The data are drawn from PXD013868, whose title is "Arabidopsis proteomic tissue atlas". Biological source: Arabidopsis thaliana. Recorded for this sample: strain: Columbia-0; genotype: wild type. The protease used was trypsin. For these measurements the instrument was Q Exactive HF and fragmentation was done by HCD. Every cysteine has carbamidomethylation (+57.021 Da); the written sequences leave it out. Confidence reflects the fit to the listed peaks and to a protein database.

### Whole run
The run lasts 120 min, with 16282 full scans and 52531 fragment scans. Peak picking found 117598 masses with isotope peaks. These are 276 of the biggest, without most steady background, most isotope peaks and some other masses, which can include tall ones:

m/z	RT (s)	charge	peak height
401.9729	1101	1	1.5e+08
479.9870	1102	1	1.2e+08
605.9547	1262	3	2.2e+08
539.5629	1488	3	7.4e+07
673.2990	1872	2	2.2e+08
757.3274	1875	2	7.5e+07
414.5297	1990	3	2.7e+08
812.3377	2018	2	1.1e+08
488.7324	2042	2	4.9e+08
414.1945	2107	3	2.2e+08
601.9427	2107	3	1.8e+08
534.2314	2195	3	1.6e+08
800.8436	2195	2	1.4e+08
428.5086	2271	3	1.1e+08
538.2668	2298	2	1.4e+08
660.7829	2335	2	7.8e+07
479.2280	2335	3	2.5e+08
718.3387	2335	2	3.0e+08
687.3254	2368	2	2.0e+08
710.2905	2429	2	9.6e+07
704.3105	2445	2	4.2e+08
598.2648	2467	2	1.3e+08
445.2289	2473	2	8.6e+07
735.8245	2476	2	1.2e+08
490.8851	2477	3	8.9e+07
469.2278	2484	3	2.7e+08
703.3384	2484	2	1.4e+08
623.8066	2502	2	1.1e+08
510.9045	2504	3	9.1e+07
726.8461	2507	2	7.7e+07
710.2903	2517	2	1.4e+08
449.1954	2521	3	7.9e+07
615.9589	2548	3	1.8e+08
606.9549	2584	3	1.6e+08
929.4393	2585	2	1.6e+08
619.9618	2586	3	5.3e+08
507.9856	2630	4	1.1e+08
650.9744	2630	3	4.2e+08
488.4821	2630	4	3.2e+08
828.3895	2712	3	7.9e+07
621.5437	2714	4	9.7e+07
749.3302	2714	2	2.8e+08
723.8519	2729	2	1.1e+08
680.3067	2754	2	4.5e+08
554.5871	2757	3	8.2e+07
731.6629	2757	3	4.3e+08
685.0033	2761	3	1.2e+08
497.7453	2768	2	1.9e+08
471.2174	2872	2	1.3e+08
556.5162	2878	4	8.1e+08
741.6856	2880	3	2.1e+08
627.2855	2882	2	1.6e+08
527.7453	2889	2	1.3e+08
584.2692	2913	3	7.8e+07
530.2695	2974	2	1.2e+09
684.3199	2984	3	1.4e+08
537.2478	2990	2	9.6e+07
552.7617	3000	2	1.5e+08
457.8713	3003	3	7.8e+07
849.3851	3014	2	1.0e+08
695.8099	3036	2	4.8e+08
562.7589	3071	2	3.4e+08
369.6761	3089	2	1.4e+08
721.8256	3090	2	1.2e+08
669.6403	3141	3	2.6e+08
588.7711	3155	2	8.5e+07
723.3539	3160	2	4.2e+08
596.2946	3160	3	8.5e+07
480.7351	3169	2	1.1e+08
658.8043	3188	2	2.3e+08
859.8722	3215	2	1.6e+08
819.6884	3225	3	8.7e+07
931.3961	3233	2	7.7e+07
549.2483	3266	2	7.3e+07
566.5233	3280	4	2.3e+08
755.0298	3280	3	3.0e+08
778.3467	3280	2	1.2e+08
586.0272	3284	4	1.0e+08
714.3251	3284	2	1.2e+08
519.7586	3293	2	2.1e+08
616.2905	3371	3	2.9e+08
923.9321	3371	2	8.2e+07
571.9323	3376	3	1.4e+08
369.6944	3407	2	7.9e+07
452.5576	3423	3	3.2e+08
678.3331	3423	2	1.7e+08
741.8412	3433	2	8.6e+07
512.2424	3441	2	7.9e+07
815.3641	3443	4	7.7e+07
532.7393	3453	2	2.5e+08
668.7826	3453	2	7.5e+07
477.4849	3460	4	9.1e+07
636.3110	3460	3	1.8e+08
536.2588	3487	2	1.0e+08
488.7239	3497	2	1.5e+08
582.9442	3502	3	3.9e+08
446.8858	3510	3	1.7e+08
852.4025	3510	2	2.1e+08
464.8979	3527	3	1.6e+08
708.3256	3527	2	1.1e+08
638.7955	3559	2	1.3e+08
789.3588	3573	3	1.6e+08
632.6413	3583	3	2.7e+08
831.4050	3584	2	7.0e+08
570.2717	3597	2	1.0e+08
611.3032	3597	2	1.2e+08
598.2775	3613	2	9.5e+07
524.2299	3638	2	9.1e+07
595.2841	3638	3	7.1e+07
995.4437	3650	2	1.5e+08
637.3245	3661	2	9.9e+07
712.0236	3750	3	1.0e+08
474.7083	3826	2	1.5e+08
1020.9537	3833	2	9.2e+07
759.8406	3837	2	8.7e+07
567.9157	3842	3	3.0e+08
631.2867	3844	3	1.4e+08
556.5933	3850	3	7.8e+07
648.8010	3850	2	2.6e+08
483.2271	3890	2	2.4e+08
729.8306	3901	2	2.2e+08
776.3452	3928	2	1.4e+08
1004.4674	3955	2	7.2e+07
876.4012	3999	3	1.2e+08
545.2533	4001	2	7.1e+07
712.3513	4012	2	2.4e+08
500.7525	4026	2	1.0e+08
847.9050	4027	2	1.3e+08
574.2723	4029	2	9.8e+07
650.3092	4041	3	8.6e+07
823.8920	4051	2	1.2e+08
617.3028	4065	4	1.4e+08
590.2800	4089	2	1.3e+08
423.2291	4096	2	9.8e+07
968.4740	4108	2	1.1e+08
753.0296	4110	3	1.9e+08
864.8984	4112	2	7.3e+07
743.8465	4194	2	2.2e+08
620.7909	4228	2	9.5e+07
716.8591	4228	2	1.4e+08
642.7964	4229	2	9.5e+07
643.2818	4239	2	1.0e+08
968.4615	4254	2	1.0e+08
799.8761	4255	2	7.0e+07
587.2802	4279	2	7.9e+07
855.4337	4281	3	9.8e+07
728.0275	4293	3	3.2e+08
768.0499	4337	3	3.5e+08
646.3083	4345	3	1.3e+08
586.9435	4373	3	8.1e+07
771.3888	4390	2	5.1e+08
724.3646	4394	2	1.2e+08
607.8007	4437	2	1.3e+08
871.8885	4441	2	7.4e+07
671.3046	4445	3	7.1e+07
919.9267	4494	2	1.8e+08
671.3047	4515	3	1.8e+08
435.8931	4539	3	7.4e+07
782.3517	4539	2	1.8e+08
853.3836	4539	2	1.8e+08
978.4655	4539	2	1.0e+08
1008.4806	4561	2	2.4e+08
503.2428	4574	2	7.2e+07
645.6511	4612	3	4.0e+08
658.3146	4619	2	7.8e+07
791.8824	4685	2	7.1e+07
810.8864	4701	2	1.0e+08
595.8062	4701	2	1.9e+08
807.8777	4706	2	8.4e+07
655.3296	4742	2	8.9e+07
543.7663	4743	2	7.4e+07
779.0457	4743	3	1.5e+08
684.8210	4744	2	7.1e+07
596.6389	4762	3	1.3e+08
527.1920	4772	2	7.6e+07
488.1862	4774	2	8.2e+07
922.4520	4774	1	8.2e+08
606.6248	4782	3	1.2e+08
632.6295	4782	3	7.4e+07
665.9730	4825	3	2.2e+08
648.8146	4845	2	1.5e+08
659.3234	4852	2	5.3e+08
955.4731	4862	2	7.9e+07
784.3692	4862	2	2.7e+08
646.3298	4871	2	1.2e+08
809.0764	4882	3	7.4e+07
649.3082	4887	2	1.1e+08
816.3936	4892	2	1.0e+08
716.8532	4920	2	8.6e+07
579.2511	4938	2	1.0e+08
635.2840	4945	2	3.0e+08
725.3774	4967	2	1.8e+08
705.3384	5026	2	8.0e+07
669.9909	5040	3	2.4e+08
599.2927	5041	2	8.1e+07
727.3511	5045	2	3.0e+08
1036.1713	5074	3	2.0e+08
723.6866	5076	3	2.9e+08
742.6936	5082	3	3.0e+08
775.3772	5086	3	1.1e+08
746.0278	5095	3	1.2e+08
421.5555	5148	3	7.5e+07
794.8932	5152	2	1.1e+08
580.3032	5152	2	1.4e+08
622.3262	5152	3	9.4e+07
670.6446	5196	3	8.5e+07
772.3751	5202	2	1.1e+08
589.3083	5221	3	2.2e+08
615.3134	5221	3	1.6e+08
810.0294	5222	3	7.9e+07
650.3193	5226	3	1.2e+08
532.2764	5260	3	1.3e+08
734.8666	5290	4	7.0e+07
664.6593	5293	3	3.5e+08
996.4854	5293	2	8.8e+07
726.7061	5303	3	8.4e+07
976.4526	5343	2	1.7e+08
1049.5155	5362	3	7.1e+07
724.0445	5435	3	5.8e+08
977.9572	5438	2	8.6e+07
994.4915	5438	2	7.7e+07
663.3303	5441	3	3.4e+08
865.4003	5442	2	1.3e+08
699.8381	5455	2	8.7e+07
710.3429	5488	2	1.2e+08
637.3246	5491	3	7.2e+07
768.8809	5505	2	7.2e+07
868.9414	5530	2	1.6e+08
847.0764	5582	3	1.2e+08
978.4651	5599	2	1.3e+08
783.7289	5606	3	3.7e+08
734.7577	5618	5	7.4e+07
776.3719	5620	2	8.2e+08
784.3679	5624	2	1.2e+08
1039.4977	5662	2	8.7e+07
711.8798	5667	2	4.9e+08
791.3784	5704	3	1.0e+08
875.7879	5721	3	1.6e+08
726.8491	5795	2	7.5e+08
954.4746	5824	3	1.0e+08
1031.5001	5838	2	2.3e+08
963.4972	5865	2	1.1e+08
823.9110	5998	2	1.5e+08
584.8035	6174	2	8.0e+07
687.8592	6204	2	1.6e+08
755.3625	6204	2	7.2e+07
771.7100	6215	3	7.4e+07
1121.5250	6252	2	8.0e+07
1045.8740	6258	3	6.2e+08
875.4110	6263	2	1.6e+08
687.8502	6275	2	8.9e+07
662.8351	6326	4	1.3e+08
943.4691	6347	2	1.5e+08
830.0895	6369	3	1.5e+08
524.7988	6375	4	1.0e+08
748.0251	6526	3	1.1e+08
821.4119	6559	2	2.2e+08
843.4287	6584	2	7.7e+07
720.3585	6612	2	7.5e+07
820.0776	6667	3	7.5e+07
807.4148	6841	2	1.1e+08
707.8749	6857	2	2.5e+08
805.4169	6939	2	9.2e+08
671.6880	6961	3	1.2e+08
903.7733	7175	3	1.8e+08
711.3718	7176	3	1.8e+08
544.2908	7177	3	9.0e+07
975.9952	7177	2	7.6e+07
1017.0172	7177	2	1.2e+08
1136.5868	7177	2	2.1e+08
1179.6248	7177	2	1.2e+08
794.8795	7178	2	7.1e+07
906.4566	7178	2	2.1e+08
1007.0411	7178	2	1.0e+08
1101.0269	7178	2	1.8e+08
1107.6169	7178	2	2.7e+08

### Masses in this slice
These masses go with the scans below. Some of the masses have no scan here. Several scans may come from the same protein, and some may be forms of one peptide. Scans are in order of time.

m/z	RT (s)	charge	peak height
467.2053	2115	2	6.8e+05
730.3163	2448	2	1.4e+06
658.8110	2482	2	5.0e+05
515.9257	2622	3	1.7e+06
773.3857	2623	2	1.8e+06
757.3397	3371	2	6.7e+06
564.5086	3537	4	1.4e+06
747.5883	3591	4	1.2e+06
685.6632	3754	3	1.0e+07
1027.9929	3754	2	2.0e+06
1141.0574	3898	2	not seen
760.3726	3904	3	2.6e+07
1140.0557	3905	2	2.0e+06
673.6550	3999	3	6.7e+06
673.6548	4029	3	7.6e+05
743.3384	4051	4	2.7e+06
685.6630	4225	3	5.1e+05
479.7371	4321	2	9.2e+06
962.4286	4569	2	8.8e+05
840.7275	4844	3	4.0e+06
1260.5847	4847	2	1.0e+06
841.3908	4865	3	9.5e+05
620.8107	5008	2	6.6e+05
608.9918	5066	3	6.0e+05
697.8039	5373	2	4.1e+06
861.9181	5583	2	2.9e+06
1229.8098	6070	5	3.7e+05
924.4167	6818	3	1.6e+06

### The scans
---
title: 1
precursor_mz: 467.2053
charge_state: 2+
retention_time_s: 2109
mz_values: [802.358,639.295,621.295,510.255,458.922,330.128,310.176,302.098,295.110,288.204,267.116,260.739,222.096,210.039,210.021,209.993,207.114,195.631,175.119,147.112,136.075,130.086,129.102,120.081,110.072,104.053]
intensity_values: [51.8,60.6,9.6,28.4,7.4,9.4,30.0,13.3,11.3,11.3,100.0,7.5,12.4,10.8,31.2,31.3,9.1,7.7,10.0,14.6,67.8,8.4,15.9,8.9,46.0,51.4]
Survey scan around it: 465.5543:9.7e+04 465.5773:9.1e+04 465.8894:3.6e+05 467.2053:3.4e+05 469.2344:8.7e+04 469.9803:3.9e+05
Peak labels: 147.11 [y1] | 310.18 [y2] | 510.26 [y4] | 639.30 [y5] | 802.36 [y6] | 295.11 [b2] | 129.10 [y1-H2O] | 130.09 [y1-NH3] | 267.12 [a2] | 330.13 [EAE internal] | 104.05 [imm(M)] | 136.08 [imm(Y)]
Candidates, best first:
1. MYEAEYK: 99%
Source protein: Transmembrane protein (DUF616) (EMB2756, F4HV06)

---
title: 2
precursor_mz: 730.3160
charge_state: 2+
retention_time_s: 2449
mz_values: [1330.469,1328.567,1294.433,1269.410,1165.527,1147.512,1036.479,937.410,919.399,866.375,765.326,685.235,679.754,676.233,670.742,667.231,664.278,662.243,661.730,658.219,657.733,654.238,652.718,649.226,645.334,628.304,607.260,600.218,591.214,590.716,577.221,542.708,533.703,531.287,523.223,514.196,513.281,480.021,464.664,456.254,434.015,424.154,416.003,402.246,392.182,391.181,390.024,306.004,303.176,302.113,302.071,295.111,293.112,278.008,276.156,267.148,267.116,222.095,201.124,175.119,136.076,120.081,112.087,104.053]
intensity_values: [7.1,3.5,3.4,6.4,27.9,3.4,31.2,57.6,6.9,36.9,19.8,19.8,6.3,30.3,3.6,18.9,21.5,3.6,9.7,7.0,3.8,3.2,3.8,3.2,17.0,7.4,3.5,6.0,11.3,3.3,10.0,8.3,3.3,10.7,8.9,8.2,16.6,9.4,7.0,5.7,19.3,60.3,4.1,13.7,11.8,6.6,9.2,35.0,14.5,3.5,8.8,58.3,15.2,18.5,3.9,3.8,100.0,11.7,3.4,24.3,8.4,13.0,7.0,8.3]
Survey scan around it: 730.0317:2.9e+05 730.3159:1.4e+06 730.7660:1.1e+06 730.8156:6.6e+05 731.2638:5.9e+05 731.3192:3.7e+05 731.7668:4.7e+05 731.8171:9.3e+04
Peak labels: 276.16 [y2] | 391.18 [y3] | 607.26 [y5] | 664.28 [y6] | 765.33 [y7] | 866.38 [y8] | 937.41 [y9] | 1036.48 [y10] | 1165.53 [y11] | 295.11 [b2] | 424.15 [b3] | 523.22 [b4] | 919.40 [y9-H2O] | 1147.51 [y11-H2O] | 267.12 [a2] | 293.11 [YE internal] | 392.18 [YEV internal] | 104.05 [imm(M)] | 136.08 [imm(Y)]
Candidates, best first:
1. MYEVATTGSEDEK: 99%
Source protein: Mediator of RNA polymerase II transcription subunit 33B (MED33B, F4IN69)

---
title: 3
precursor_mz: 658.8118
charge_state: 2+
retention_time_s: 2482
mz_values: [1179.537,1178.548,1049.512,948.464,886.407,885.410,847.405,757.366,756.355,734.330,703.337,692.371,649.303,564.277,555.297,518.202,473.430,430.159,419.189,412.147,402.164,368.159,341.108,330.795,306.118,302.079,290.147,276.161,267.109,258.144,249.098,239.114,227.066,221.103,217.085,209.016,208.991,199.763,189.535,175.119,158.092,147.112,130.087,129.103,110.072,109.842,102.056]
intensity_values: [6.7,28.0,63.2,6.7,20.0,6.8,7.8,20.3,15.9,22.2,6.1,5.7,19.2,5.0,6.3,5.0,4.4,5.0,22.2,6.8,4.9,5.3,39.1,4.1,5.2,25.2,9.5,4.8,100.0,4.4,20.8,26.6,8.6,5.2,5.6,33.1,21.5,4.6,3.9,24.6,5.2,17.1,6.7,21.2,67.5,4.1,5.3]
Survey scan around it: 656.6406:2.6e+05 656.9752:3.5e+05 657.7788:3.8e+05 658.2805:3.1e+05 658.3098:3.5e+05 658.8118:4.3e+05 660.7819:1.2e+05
Peak labels: 175.12 [y1] | 290.15 [y2] | 419.19 [y3] | 734.33 [y6] | 847.41 [y7] | 948.46 [y8] | 1049.51 [y9] | 1178.55 [y10] | 267.11 [b2] | 368.16 [b3] | 158.09 [y1-NH3] | 402.16 [y3-NH3] | 249.10 [b2-H2O] | 564.28 [b5-H2O] | 239.11 [a2] | 649.30 [prec-H2O²⁺] | 102.06 [imm(E)] | 110.07 [imm(H)]
Candidates, best first:
1. HETTISLDEDR as its M+1 isotope: 99%
Source protein: Uncharacterized protein (C24_LOCUS13071, A0A5S9XDA6)

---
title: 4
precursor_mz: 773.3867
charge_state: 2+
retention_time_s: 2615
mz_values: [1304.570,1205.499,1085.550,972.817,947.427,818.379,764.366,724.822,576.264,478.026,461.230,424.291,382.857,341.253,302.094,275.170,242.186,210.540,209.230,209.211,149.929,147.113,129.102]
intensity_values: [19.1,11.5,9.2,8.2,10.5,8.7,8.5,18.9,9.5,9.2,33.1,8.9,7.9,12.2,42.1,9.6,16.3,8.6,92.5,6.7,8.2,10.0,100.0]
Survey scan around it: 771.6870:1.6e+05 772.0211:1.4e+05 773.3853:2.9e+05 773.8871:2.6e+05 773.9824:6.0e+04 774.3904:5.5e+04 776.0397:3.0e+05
Peak labels: 147.11 [y1] | 275.17 [y2] | 461.23 [y4] | 576.26 [y5] | 818.38 [y7] | 947.43 [y8] | 1205.50 [y10] | 1304.57 [y11] | 242.19 [b2] | 341.25 [b3] | 1085.55 [b9] | 129.10 [y1-H2O] | 764.37 [prec-H2O²⁺]
Candidates, best first:
1. KLVEEEIEDGEQK: 99%
Source protein: Uncharacterized protein (AXX17_At5g58320, A0A178UJ04)

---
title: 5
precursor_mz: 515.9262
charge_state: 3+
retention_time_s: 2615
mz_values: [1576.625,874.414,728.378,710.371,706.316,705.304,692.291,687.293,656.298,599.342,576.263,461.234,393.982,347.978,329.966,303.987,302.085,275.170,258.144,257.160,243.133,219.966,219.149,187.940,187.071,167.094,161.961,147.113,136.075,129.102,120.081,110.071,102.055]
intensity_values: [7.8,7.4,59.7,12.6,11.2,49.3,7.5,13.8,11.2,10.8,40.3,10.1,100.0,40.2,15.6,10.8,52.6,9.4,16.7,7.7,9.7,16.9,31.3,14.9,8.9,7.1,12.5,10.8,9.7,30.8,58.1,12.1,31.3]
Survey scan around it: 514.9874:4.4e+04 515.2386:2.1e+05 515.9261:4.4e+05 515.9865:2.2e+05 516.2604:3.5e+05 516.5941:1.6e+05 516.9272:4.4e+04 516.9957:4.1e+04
The same neutral mass as scan 4, in a different charge state and at about the same time. Recurring here: scan 4's y1, y2, y4 and y5.
Peak labels: 147.11 [y1] | 275.17 [y2] | 461.23 [y4] | 576.26 [y5] | 705.30 [y6] | 599.34 [b5] | 728.38 [b6] | 129.10 [y1-H2O] | 257.16 [y2-H2O] | 258.14 [y2-NH3] | 687.29 [y6-H2O] | 710.37 [b6-H2O] | 102.06 [imm(E)]
Candidates, best first:
1. KLVEEEIEDGEQK: 99%
Source protein: Uncharacterized protein (AXX17_At5g58320, A0A178UJ04)

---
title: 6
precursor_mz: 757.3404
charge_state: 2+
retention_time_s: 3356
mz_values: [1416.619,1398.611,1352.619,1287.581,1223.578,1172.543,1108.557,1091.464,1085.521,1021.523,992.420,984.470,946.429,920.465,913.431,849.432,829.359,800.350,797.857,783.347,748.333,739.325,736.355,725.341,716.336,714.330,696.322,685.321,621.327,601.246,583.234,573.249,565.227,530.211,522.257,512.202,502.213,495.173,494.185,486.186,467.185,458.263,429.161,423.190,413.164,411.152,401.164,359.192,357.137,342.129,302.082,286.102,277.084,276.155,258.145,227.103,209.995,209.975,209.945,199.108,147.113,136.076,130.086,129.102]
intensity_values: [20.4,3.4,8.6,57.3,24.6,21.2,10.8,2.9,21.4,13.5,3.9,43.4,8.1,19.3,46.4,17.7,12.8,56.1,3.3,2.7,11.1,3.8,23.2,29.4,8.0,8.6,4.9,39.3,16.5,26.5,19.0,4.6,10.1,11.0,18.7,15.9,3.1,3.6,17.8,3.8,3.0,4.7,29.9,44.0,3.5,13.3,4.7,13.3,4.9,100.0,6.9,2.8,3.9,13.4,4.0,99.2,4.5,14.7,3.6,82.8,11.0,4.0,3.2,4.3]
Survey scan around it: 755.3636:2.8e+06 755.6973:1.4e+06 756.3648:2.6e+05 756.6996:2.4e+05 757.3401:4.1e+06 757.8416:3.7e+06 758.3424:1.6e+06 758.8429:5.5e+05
Peak labels: 147.11 [y1] | 276.16 [y2] | 423.19 [y3] | 522.26 [y4] | 685.32 [y5] | 800.35 [y6] | 913.43 [y7] | 984.47 [y8] | 1085.52 [y9] | 1172.54 [y10] | 1287.58 [y11] | 1416.62 [y12] | 227.10 [b2] | 342.13 [b3] | 429.16 [b4] | 530.21 [b5] | 601.25 [b6] | 714.33 [b7] | 829.36 [b8] | 992.42 [b9] | 129.10 [y1-H2O] | 130.09 [y1-NH3] | 258.15 [y2-H2O] | 359.19 [y3-CH4SO] | 458.26 [y4-CH4SO] | 621.33 [y5-CH4SO] | 736.36 [y6-CH4SO] | 849.43 [y7-CH4SO] | 1021.52 [y9-CH4SO] | 1108.56 [y10-CH4SO] | 1223.58 [y11-CH4SO] | 1352.62 [y12-CH4SO] | 1398.61 [y12-H2O] | 411.15 [b4-H2O] | 512.20 [b5-H2O] | 583.23 [b6-H2O] | 696.32 [b7-H2O] | 199.11 [a2] | 401.16 [a4] | 502.21 [a5] | 573.25 [a6] | 725.34 [prec-CH4SO²⁺] | 748.33 [prec-H2O²⁺] | 277.08 [M(ox)E internal] | 136.08 [imm(Y)]
Candidates, best first:
1. PEDSTAIDYVM(ox)EK: 99%
Source protein: Uridine/cytidine kinase UKL1, chloroplastic (UKL2, Q9LK34)

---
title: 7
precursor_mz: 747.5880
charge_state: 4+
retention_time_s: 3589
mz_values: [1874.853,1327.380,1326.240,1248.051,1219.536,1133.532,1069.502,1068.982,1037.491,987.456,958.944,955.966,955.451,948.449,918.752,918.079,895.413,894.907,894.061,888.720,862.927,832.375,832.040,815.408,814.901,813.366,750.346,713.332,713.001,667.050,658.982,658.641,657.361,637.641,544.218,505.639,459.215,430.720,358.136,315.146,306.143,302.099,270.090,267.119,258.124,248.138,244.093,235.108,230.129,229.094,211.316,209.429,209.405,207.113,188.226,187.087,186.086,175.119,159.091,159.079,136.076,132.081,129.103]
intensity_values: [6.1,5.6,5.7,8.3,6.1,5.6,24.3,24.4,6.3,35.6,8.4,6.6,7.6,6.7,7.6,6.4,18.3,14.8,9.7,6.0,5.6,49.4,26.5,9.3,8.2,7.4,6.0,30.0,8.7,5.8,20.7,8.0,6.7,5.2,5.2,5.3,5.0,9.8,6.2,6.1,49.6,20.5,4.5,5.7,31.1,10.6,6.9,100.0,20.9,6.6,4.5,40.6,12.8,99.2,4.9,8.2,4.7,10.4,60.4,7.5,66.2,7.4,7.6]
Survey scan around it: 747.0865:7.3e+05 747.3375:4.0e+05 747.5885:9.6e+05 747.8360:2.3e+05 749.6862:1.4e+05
Peak labels: 175.12 [y1] | 430.72 [y7²⁺] | 657.36 [y11²⁺] | 814.90 [y14²⁺] | 894.91 [y15²⁺] | 958.94 [y16²⁺] | 987.46 [y17²⁺] | 658.64 [y17³⁺] | 1068.98 [y18²⁺] | 713.00 [y18³⁺] | 1133.53 [y19²⁺] | 832.04 [y22³⁺] | 894.06 [y23³⁺] | 235.11 [b2] | 306.14 [b3] | 207.11 [a2] | 186.09 [GQ internal] | 229.09 [GGN internal] | 230.13 [AW-CO internal] | 244.09 [NE internal] | 258.12 [AW internal] | 315.15 [AWG internal] | 358.14 [GGNE internal] | 136.08 [imm(Y)] | 159.09 [imm(W)] | 713.33 [y18³⁺ isotope] | 815.41 [y14²⁺ isotope] | 832.38 [y22³⁺ isotope] | 895.41 [y15²⁺ isotope]
Candidates, best first:
1. AYAWGGNEYGQCGEEPLKDEM(ox)GRPVR as its M+2 isotope: 65%
2. AYAWGGN(deam)EYGQCGEEPLKDEM(ox)GRPVR as its M+1 isotope: 25%
The extra dalton could be deamidation or an isotope peak.
Source protein: RCC1-like domain-containing protein (At3g02510, A0A654F3G4)

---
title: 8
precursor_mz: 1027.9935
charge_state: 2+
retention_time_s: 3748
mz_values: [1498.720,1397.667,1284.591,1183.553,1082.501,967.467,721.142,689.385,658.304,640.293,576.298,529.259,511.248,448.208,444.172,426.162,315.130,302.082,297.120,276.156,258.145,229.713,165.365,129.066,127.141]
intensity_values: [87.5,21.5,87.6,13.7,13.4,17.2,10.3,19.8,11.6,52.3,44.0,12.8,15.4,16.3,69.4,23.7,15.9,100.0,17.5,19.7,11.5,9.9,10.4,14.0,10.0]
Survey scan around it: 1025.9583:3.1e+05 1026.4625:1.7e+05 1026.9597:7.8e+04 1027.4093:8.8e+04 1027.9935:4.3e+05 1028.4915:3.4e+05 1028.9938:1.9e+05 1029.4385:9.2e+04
Peak labels: 276.16 [y2] | 448.21 [y4] | 576.30 [y5] | 689.39 [y6] | 967.47 [y8] | 1082.50 [y9] | 1183.55 [y10] | 1284.59 [y11] | 1397.67 [y12] | 1498.72 [y13] | 315.13 [b3] | 444.17 [b4] | 658.30 [b6] | 258.15 [y2-H2O] | 297.12 [b3-H2O] | 426.16 [b4-H2O] | 640.29 [b6-H2O]
Candidates, best first:
1. EGQEITITTDYDIKGDEK: 99%
Source protein: Pyruvate kinase (At5g63680, Q0WN17)

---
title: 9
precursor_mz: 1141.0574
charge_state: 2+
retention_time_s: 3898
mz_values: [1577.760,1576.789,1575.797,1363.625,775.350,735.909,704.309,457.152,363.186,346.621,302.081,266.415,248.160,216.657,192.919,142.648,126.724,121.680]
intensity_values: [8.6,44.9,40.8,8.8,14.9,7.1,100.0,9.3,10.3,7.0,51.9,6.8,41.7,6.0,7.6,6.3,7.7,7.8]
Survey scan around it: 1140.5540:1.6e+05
Peak labels: 248.16 [y2] | 363.19 [y3] | 704.31 [y6] | 775.35 [y7] | 1575.80 [b14] | 1576.79 [b14 isotope]
Candidates, best first:
1. RYEIVNGTTEVELAPEDDTK as its M+2 isotope: 55%
Source protein: Nucleosome assembly protein 1;1 (NAP1;1, Q9SZI2), if the peptide is right

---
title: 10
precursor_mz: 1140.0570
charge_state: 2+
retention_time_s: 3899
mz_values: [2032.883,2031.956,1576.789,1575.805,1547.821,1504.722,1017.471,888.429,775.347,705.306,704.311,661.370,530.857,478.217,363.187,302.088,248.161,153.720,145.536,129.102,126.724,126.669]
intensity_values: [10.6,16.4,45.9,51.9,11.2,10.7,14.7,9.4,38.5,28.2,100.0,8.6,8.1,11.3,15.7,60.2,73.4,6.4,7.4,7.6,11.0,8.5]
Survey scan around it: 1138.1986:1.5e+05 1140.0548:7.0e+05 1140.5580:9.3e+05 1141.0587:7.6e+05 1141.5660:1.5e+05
Peak labels: 248.16 [y2] | 363.19 [y3] | 478.22 [y4] | 704.31 [y6] | 775.35 [y7] | 888.43 [y8] | 1017.47 [y9] | 1504.72 [y14] | 661.37 [b5] | 1575.81 [b14] | 2031.96 [b18] | 129.10 [y1-H2O]
Candidates, best first:
1. RYEIVNGTTEVELAPEDDTK: 90%
Source protein: Nucleosome assembly protein 1;1 (NAP1;1, Q9SZI2)

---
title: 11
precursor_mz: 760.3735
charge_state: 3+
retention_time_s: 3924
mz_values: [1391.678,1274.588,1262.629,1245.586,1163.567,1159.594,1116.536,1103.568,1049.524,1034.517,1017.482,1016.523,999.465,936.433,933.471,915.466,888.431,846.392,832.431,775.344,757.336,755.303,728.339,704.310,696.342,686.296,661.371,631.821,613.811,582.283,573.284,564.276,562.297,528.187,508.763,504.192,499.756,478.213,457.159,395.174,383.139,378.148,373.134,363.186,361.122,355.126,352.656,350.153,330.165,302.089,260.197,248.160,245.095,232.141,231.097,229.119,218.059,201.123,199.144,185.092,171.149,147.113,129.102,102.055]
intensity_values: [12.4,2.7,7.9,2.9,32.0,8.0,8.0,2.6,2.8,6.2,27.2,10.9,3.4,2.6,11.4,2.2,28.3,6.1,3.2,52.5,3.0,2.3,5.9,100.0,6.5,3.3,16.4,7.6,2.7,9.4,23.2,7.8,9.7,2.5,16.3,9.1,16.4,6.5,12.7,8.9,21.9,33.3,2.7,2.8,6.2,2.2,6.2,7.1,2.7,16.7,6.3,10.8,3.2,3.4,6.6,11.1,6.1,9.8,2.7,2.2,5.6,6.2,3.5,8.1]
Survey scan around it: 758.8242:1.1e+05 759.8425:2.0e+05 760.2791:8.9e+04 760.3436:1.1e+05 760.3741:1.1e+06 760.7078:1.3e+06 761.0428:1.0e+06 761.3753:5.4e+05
The same neutral mass as scan 10, in a different charge state and at about the same time. Recurring here: that scan's b5, y2, y3, y4, y6, y7, y8 and y9.
Peak labels: 147.11 [y1] | 248.16 [y2] | 363.19 [y3] | 478.21 [y4] | 704.31 [y6] | 352.66 [y6²⁺] | 775.34 [y7] | 888.43 [y8] | 1017.48 [y9] | 1116.54 [y10] | 1245.59 [y11] | 562.30 [b4] | 661.37 [b5] | 832.43 [b7] | 933.47 [b8] | 1034.52 [b9] | 1163.57 [b10] | 582.28 [b10²⁺] | 1262.63 [b11] | 631.82 [b11²⁺] | 1391.68 [b12] | 696.34 [b12²⁺] | 129.10 [y1-H2O] | 231.10 [y4-NH3²⁺] | 686.30 [y6-H2O] | 757.34 [y7-H2O] | 999.47 [y9-H2O] | 915.47 [b8-H2O] | 1016.52 [b9-H2O] | 508.76 [b9-H2O²⁺] | 573.28 [b10-H2O²⁺] | 201.12 [EV-CO internal] | 229.12 [EV internal] | 330.17 [TEV internal] | 457.16 [PEDD internal] | 102.06 [imm(E)]
Candidates, best first:
1. RYEIVNGTTEVELAPEDDTK: 99%
Source protein: Nucleosome assembly protein 1;1 (NAP1;1, Q9SZI2)

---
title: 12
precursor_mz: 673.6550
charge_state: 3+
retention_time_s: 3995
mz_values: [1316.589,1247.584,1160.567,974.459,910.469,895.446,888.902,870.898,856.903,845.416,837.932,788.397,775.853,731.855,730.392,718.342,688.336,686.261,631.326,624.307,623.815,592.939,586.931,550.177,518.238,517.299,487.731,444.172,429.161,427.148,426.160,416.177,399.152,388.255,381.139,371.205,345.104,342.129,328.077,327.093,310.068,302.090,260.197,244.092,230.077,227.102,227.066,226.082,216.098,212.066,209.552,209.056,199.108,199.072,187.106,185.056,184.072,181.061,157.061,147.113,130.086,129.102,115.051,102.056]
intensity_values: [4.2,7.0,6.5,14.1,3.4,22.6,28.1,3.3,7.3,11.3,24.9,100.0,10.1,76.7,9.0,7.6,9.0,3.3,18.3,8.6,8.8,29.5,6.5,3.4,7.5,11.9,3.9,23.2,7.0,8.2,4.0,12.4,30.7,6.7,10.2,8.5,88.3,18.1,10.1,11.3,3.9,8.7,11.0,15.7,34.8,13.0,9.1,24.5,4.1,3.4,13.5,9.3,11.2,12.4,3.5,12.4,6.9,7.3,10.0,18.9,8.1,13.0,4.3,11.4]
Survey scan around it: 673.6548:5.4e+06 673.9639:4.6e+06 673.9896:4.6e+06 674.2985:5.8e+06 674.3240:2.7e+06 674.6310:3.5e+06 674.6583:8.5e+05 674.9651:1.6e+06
Peak labels: 147.11 [y1] | 260.20 [y2] | 388.26 [y4] | 517.30 [y5] | 623.82 [y11²⁺] | 688.34 [y12²⁺] | 731.86 [y13²⁺] | 788.40 [y14²⁺] | 837.93 [y15²⁺] | 895.45 [y16²⁺] | 230.08 [b2] | 345.10 [b3] | 444.17 [b4] | 129.10 [y1-H2O] | 130.09 [y1-NH3] | 212.07 [b2-H2O] | 327.09 [b3-H2O] | 328.08 [b3-NH3] | 426.16 [b4-H2O] | 427.15 [b4-NH3] | 416.18 [a4] | 102.06 [imm(E)]
Candidates, best first:
1. NN(deam)DVISEEVTERDEGALK: 65%
2. N(deam)NDVISEEVTERDEGALK: 35%
The fragments leave the site open.
Source protein: Nucleosome assembly protein 1;1 (NAP1;1, Q9SZI2)

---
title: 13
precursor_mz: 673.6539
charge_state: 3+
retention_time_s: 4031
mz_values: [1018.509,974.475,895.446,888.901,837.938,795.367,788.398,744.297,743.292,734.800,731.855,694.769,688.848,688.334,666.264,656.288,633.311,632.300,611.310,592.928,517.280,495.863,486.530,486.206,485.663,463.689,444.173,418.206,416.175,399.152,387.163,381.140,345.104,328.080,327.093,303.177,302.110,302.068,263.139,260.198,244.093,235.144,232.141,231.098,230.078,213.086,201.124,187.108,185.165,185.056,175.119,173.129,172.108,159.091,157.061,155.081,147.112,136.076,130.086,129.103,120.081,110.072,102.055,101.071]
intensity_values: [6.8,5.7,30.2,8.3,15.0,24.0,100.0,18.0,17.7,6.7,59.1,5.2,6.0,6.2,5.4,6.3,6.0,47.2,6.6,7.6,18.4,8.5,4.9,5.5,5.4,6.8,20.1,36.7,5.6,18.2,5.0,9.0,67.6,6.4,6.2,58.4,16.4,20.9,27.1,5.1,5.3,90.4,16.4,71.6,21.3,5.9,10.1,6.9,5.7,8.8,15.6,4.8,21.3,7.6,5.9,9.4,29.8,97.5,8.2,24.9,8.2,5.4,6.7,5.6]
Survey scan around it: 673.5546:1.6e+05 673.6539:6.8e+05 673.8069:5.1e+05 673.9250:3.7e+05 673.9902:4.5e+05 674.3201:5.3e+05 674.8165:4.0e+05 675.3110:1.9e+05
Peak labels: 147.11 [y1] | 260.20 [y2] | 1018.51 [y9] | 688.33 [y12²⁺] | 731.86 [y13²⁺] | 788.40 [y14²⁺] | 837.94 [y15²⁺] | 895.45 [y16²⁺] | 230.08 [b2] | 345.10 [b3] | 444.17 [b4] | 129.10 [y1-H2O] | 130.09 [y1-NH3] | 327.09 [b3-H2O] | 328.08 [b3-NH3] | 416.18 [a4] | 102.06 [imm(E)]
Candidates, best first:
1. N(deam)NDVISEEVTERDEGALK: 50%
2. NN(deam)DVISEEVTERDEGALK: 40%
The fragments leave the site open.
Source protein: Nucleosome assembly protein 1;1 (NAP1;1, Q9SZI2)

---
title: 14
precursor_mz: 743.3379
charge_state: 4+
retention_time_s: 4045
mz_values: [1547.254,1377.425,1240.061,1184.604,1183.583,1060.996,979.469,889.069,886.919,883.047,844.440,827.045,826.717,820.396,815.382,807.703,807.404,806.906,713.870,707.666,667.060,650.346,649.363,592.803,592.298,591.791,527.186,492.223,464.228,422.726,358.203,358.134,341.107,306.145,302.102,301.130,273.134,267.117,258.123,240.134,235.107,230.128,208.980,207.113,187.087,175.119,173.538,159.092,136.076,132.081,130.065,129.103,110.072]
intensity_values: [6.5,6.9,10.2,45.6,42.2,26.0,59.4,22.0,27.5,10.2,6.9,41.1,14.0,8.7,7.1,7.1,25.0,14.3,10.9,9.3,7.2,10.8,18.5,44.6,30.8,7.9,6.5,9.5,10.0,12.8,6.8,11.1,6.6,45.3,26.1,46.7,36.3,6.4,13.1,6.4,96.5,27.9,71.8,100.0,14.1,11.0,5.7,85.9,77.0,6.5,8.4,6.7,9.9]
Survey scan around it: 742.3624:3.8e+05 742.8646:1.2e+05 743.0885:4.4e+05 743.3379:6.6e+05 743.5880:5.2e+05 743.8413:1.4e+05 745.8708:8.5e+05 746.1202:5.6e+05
Peak labels: 175.12 [y1] | 358.20 [y6²⁺] | 844.44 [y7] | 422.73 [y7²⁺] | 649.36 [y11²⁺] | 713.87 [y12²⁺] | 806.91 [y14²⁺] | 886.92 [y15²⁺] | 979.47 [y17²⁺] | 1061.00 [y18²⁺] | 707.67 [y18³⁺] | 807.70 [y21³⁺] | 826.72 [y22³⁺] | 235.11 [b2] | 306.15 [b3] | 492.22 [b4] | 207.11 [a2] | 464.23 [a4] | 230.13 [AW-CO internal] | 258.12 [AW internal] | 301.13 [WGG internal] | 358.13 [GGNE internal] | 136.08 [imm(Y)] | 159.09 [imm(W)] | 807.40 [y14²⁺ isotope] | 827.05 [y22³⁺ isotope]
Candidates, best first:
1. AYAWGGNEYGQCGEEPLKDEMGRPVR as its M+1 isotope: 90%
2. AYAWGGN(deam)EYGQCGEEPLKDEMGRPVR: 5%
The extra dalton could be deamidation or an isotope peak.
Source protein: RCC1-like domain-containing protein (At3g02510, A0A654F3G4)

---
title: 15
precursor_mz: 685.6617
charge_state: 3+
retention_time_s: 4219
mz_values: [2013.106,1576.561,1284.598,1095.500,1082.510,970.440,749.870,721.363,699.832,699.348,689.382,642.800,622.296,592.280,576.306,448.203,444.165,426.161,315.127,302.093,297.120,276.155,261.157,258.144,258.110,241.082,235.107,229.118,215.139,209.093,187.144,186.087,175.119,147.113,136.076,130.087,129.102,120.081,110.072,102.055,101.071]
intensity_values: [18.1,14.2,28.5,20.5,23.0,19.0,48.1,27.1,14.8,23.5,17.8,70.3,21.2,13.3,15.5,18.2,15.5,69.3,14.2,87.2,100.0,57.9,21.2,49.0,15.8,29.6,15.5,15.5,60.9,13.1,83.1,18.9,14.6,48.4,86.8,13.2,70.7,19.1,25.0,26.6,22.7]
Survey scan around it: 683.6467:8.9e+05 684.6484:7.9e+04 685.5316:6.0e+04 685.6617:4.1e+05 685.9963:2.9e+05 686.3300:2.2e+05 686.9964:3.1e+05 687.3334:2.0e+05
The same neutral mass as scan 8, in a different charge state, but 8 min later. Recurring here: that scan's b3, b4, y2, y4, y5, y6, y9 and y11.
Peak labels: 147.11 [y1] | 276.16 [y2] | 448.20 [y4] | 576.31 [y5] | 689.38 [y6] | 1082.51 [y9] | 592.28 [y10²⁺] | 1284.60 [y11] | 642.80 [y11²⁺] | 699.35 [y12²⁺] | 749.87 [y13²⁺] | 315.13 [b3] | 444.17 [b4] | 129.10 [y1-H2O] | 130.09 [y1-NH3] | 258.14 [y2-H2O] | 297.12 [b3-H2O] | 426.16 [b4-H2O] | 102.06 [a1] | 186.09 [GQ internal] | 187.14 [IT-CO internal] | 215.14 [IT internal] | 229.12 [DI internal] | 258.11 [QE internal] | 101.07 [imm(Q)] | 136.08 [imm(Y)]
Candidates, best first:
1. EGQEITITTDYDIKGDEK: 99%
Source protein: Pyruvate kinase (At5g63680, Q0WN17)

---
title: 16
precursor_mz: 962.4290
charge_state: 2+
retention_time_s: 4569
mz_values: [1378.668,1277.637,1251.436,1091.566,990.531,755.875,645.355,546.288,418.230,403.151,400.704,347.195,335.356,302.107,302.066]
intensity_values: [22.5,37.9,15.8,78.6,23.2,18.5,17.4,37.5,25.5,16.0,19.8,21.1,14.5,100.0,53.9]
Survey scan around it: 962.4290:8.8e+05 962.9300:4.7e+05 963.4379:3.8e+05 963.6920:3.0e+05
Peak labels: 347.20 [y3] | 418.23 [y4] | 546.29 [y5] | 645.36 [y6] | 990.53 [y9] | 1091.57 [y10] | 1277.64 [y12] | 1378.67 [y13]
Candidates, best first:
1. N(deam)GEEDTGETMTLVQAAEK: 90%
Source protein: 2-(3-amino-3-carboxypropyl)histidine synthase subunit 2 (AXX17_At3g54040, A0A178VG74)

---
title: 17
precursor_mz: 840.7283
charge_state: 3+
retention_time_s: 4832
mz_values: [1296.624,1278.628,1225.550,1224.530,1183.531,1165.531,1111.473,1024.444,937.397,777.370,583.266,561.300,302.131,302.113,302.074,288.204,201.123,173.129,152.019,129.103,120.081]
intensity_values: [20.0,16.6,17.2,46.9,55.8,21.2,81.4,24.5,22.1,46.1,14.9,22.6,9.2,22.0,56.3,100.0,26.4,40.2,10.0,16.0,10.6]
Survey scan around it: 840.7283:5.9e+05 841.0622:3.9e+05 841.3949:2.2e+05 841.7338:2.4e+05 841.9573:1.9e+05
Peak labels: 288.20 [y2] | 561.30 [y5] | 777.37 [y7] | 937.40 [y8] | 1024.44 [y9] | 1111.47 [y10] | 1224.53 [y11] | 201.12 [b2] | 1183.53 [b10] | 1296.62 [b11] | 1165.53 [b10-H2O] | 583.27 [b10-H2O²⁺] | 1278.63 [b11-H2O] | 173.13 [a2]
Candidates, best first:
1. TVEWLHSDNTILSSCTDTGDIR: 90%
Source protein: Serine-threonine kinase receptor-associated protein (XIW1, Q9XI22)

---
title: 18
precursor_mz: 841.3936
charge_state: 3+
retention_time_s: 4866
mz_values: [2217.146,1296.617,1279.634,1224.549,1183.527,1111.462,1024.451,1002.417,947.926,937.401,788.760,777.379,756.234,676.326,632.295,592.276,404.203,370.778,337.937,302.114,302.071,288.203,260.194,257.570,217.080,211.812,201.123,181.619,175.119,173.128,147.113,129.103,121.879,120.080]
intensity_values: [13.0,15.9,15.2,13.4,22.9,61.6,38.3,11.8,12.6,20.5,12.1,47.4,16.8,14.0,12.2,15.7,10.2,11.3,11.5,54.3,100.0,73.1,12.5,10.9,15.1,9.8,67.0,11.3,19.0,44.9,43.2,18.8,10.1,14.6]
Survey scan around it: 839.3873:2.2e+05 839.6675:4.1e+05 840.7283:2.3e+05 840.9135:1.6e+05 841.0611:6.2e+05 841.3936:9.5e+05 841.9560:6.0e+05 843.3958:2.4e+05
Peak labels: 175.12 [y1] | 288.20 [y2] | 676.33 [y6] | 777.38 [y7] | 937.40 [y8] | 1111.46 [y10] | 1224.55 [y11] | 201.12 [b2] | 1183.53 [b10] | 592.28 [b10²⁺] | 1296.62 [b11] | 173.13 [a2] | 217.08 [TD internal]
Candidates, best first:
1. TVEWLHSDNTILSSCTDTGDIR as its M+2 isotope: 90%
Source protein: Serine-threonine kinase receptor-associated protein (XIW1, Q9XI22)

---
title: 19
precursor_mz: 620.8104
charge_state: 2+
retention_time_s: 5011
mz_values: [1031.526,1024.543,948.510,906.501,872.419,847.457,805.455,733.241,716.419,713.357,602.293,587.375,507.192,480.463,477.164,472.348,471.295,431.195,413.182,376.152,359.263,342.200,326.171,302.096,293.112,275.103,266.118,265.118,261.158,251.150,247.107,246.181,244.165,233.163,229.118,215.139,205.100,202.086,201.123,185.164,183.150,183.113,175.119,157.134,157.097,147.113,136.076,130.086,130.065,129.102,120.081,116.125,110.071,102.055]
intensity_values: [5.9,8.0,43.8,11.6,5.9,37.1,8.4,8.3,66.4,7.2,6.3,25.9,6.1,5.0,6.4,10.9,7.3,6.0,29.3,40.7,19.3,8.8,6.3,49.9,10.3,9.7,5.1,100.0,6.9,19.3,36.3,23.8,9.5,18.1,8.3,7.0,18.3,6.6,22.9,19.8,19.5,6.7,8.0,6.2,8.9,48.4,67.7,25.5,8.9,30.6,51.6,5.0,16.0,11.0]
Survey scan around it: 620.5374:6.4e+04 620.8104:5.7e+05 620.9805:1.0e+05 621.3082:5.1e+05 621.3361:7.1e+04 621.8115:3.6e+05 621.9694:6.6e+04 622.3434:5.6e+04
Peak labels: 147.11 [y1] | 246.18 [y2] | 359.26 [y3] | 472.35 [y4] | 587.38 [y5] | 716.42 [y6] | 847.46 [y7] | 948.51 [y8] | 293.11 [b2] | 129.10 [y1-H2O] | 130.09 [y1-NH3] | 275.10 [b2-H2O] | 376.15 [b3-H2O] | 507.19 [b4-H2O] | 102.06 [a1] | 265.12 [a2] | 201.12 [DI-CO internal] | 229.12 [DI internal] | 342.20 [DIL internal] | 477.16 [TMED internal] | 136.08 [imm(Y)]
Candidates, best first:
1. EYTMEDILVK: 99%
Source protein: Ubiquitin-conjugating enzyme E2 variant 1A (UEV1A, Q93YP0)

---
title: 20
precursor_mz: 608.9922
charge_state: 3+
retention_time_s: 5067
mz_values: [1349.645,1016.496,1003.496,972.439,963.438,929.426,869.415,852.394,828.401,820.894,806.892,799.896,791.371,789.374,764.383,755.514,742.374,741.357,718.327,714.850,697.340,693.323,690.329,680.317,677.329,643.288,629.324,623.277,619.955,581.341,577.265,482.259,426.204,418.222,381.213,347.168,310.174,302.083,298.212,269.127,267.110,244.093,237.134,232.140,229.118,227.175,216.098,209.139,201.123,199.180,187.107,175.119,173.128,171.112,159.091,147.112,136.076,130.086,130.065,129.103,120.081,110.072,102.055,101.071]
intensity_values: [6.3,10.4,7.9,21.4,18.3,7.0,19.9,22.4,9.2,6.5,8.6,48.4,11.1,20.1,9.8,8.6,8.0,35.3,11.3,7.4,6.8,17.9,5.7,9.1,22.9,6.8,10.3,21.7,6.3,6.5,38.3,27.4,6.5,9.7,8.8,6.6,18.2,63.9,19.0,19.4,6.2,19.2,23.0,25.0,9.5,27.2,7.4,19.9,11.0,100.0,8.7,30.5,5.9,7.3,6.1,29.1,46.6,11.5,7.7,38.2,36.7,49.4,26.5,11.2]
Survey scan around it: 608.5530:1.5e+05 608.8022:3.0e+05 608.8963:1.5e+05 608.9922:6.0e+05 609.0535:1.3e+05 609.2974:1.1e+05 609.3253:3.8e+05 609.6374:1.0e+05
Peak labels: 175.12 [y1] | 232.14 [y2] | 347.17 [y3] | 718.33 [y6] | 789.37 [y7] | 1016.50 [y9] | 714.85 [y13²⁺] | 764.38 [y14²⁺] | 799.90 [y15²⁺] | 227.18 [b2] | 298.21 [b3] | 677.33 [y12-H2O²⁺] | 199.18 [a2] | 102.06 [imm(E)] | 110.07 [imm(H)] | 120.08 [imm(F)]
Candidates, best first:
1. LIAVGAFHNLALEEDGR: 99%
Source protein: RCC1-like domain-containing protein (At3g02510, A0A654F3G4)

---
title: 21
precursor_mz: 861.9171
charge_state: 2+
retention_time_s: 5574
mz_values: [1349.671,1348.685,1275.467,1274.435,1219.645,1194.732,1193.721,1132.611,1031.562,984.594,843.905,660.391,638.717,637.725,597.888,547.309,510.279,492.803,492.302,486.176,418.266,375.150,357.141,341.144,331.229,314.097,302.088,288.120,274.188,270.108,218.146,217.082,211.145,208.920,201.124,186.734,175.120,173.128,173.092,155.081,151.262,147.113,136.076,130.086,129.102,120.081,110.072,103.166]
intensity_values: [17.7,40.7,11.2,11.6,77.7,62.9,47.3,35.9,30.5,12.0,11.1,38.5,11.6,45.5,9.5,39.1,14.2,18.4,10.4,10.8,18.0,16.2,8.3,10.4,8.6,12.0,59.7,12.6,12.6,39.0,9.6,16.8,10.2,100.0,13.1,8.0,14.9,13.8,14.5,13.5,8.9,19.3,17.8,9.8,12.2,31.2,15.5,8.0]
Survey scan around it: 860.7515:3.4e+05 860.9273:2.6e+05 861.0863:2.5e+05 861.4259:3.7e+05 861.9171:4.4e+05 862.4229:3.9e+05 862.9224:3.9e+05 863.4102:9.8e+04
Peak labels: 147.11 [y1] | 418.27 [y4] | 547.31 [y5] | 660.39 [y6] | 1031.56 [y9] | 1132.61 [y10] | 1219.65 [y11] | 1348.69 [y12] | 173.09 [b2] | 288.12 [b3] | 375.15 [b4] | 129.10 [y1-H2O] | 130.09 [y1-NH3] | 155.08 [b2-H2O] | 270.11 [b3-H2O] | 357.14 [b4-H2O]
Candidates, best first:
1. ATDSESTEEIIESALK: 99%
Source protein: Pyruvate kinase (At5g63680, Q0WN17)

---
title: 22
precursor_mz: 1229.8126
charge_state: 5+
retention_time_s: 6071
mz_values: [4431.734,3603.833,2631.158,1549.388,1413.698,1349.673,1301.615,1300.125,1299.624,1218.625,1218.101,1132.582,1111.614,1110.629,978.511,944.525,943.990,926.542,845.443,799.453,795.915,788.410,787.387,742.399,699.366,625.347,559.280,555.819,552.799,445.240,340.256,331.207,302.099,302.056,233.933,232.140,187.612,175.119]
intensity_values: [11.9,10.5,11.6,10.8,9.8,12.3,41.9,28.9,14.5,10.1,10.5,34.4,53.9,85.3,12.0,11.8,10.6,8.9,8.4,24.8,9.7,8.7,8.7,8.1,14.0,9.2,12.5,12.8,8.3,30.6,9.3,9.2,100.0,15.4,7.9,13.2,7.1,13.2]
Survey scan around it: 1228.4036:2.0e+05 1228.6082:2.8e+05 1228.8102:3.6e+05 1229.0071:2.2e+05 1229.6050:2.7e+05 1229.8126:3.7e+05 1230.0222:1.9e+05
Peak labels: nothing assigned
Candidates, best first: unassigned

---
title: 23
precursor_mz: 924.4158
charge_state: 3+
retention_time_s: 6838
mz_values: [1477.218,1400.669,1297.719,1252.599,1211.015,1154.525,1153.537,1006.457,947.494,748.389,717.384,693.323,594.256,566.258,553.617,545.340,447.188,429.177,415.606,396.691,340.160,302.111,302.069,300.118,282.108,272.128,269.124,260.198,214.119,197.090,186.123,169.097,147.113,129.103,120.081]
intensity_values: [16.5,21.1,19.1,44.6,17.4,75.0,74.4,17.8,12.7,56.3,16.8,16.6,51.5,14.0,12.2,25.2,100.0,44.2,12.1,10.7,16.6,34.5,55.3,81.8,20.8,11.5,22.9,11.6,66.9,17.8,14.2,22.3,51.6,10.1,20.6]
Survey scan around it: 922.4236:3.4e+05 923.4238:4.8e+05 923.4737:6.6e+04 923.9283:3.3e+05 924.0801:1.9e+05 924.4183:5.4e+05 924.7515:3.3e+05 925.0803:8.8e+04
Peak labels: nothing assigned
Candidates, best first: not identified

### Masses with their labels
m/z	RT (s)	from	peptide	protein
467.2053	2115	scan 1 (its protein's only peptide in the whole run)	MYEAEYK	Transmembrane protein (DUF616) (F4HV06) (rests on one peptide)
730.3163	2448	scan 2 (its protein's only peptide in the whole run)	MYEVATTGSEDEK	MED33B (rests on one peptide)
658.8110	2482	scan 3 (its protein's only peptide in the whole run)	HETTISLDEDR as its M+1 isotope	Uncharacterized protein (A0A5S9XDA6) (rests on one peptide)
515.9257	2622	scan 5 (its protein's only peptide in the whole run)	KLVEEEIEDGEQK	Uncharacterized protein (A0A178UJ04) (rests on one peptide)
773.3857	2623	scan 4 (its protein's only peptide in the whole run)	KLVEEEIEDGEQK	Uncharacterized protein (A0A178UJ04) (rests on one peptide)
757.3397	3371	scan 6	PEDSTAIDYVM(ox)EK	UKL2
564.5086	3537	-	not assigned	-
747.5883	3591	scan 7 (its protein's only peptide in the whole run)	AYAWGGNEYGQCGEEPLKDEM(ox)GRPVR as its M+2 isotope (uncertain)	RCC1-like domain-containing protein (A0A654F3G4) (rests on one peptide)
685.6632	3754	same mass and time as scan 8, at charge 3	EGQEITITTDYDIKGDEK	Pyruvate kinase (Q0WN17)
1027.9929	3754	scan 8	EGQEITITTDYDIKGDEK	Pyruvate kinase (Q0WN17)
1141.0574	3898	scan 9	RYEIVNGTTEVELAPEDDTK as its M+2 isotope (uncertain)	NAP1;1, if the peptide is right
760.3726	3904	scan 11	RYEIVNGTTEVELAPEDDTK	NAP1;1
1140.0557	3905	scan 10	RYEIVNGTTEVELAPEDDTK	NAP1;1
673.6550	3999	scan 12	NN(deam)DVISEEVTERDEGALK (site uncertain)	NAP1;1
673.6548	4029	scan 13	N(deam)NDVISEEVTERDEGALK (site uncertain)	NAP1;1
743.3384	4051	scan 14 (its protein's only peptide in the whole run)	AYAWGGNEYGQCGEEPLKDEMGRPVR as its M+1 isotope	RCC1-like domain-containing protein (A0A654F3G4) (rests on one peptide)
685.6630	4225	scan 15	EGQEITITTDYDIKGDEK	Pyruvate kinase (Q0WN17)
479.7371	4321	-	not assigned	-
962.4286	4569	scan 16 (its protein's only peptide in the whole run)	N(deam)GEEDTGETMTLVQAAEK	2-(3-amino-3-carboxypropyl)histidine synthase subunit 2 (A0A178VG74) (rests on one peptide)
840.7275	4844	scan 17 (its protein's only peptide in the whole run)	TVEWLHSDNTILSSCTDTGDIR	XIW1 (rests on one peptide)
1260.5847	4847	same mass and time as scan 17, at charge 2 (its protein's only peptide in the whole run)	TVEWLHSDNTILSSCTDTGDIR	XIW1 (rests on one peptide)
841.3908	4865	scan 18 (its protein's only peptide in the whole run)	TVEWLHSDNTILSSCTDTGDIR as its M+2 isotope	XIW1 (rests on one peptide)
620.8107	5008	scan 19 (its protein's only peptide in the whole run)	EYTMEDILVK	UEV1A (rests on one peptide)
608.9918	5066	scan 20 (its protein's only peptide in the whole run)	LIAVGAFHNLALEEDGR	RCC1-like domain-containing protein (A0A654F3G4) (rests on one peptide)
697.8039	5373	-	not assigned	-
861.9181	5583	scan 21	ATDSESTEEIIESALK	Pyruvate kinase (Q0WN17)
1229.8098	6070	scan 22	not assigned	-
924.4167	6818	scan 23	not assigned	-

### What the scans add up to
- Scans 7, 14 and 20: 2 peptides of RCC1-like domain-containing protein (At3g02510, A0A654F3G4). These scans cover residues 112-137 and 200-216 of its 393 residues.
- Scans 8, 15 and 21: 2 peptides of Pyruvate kinase (At5g63680, Q0WN17). These scans cover residues 105-122 and 463-478 of its 510 residues.
- Scans 10, 11, 12 and 13: 2 peptides of Nucleosome assembly protein 1;1 (NAP1;1, Q9SZI2). These scans cover residues 94-113 and 137-154 of its 372 residues. Scan 9 may belong here too.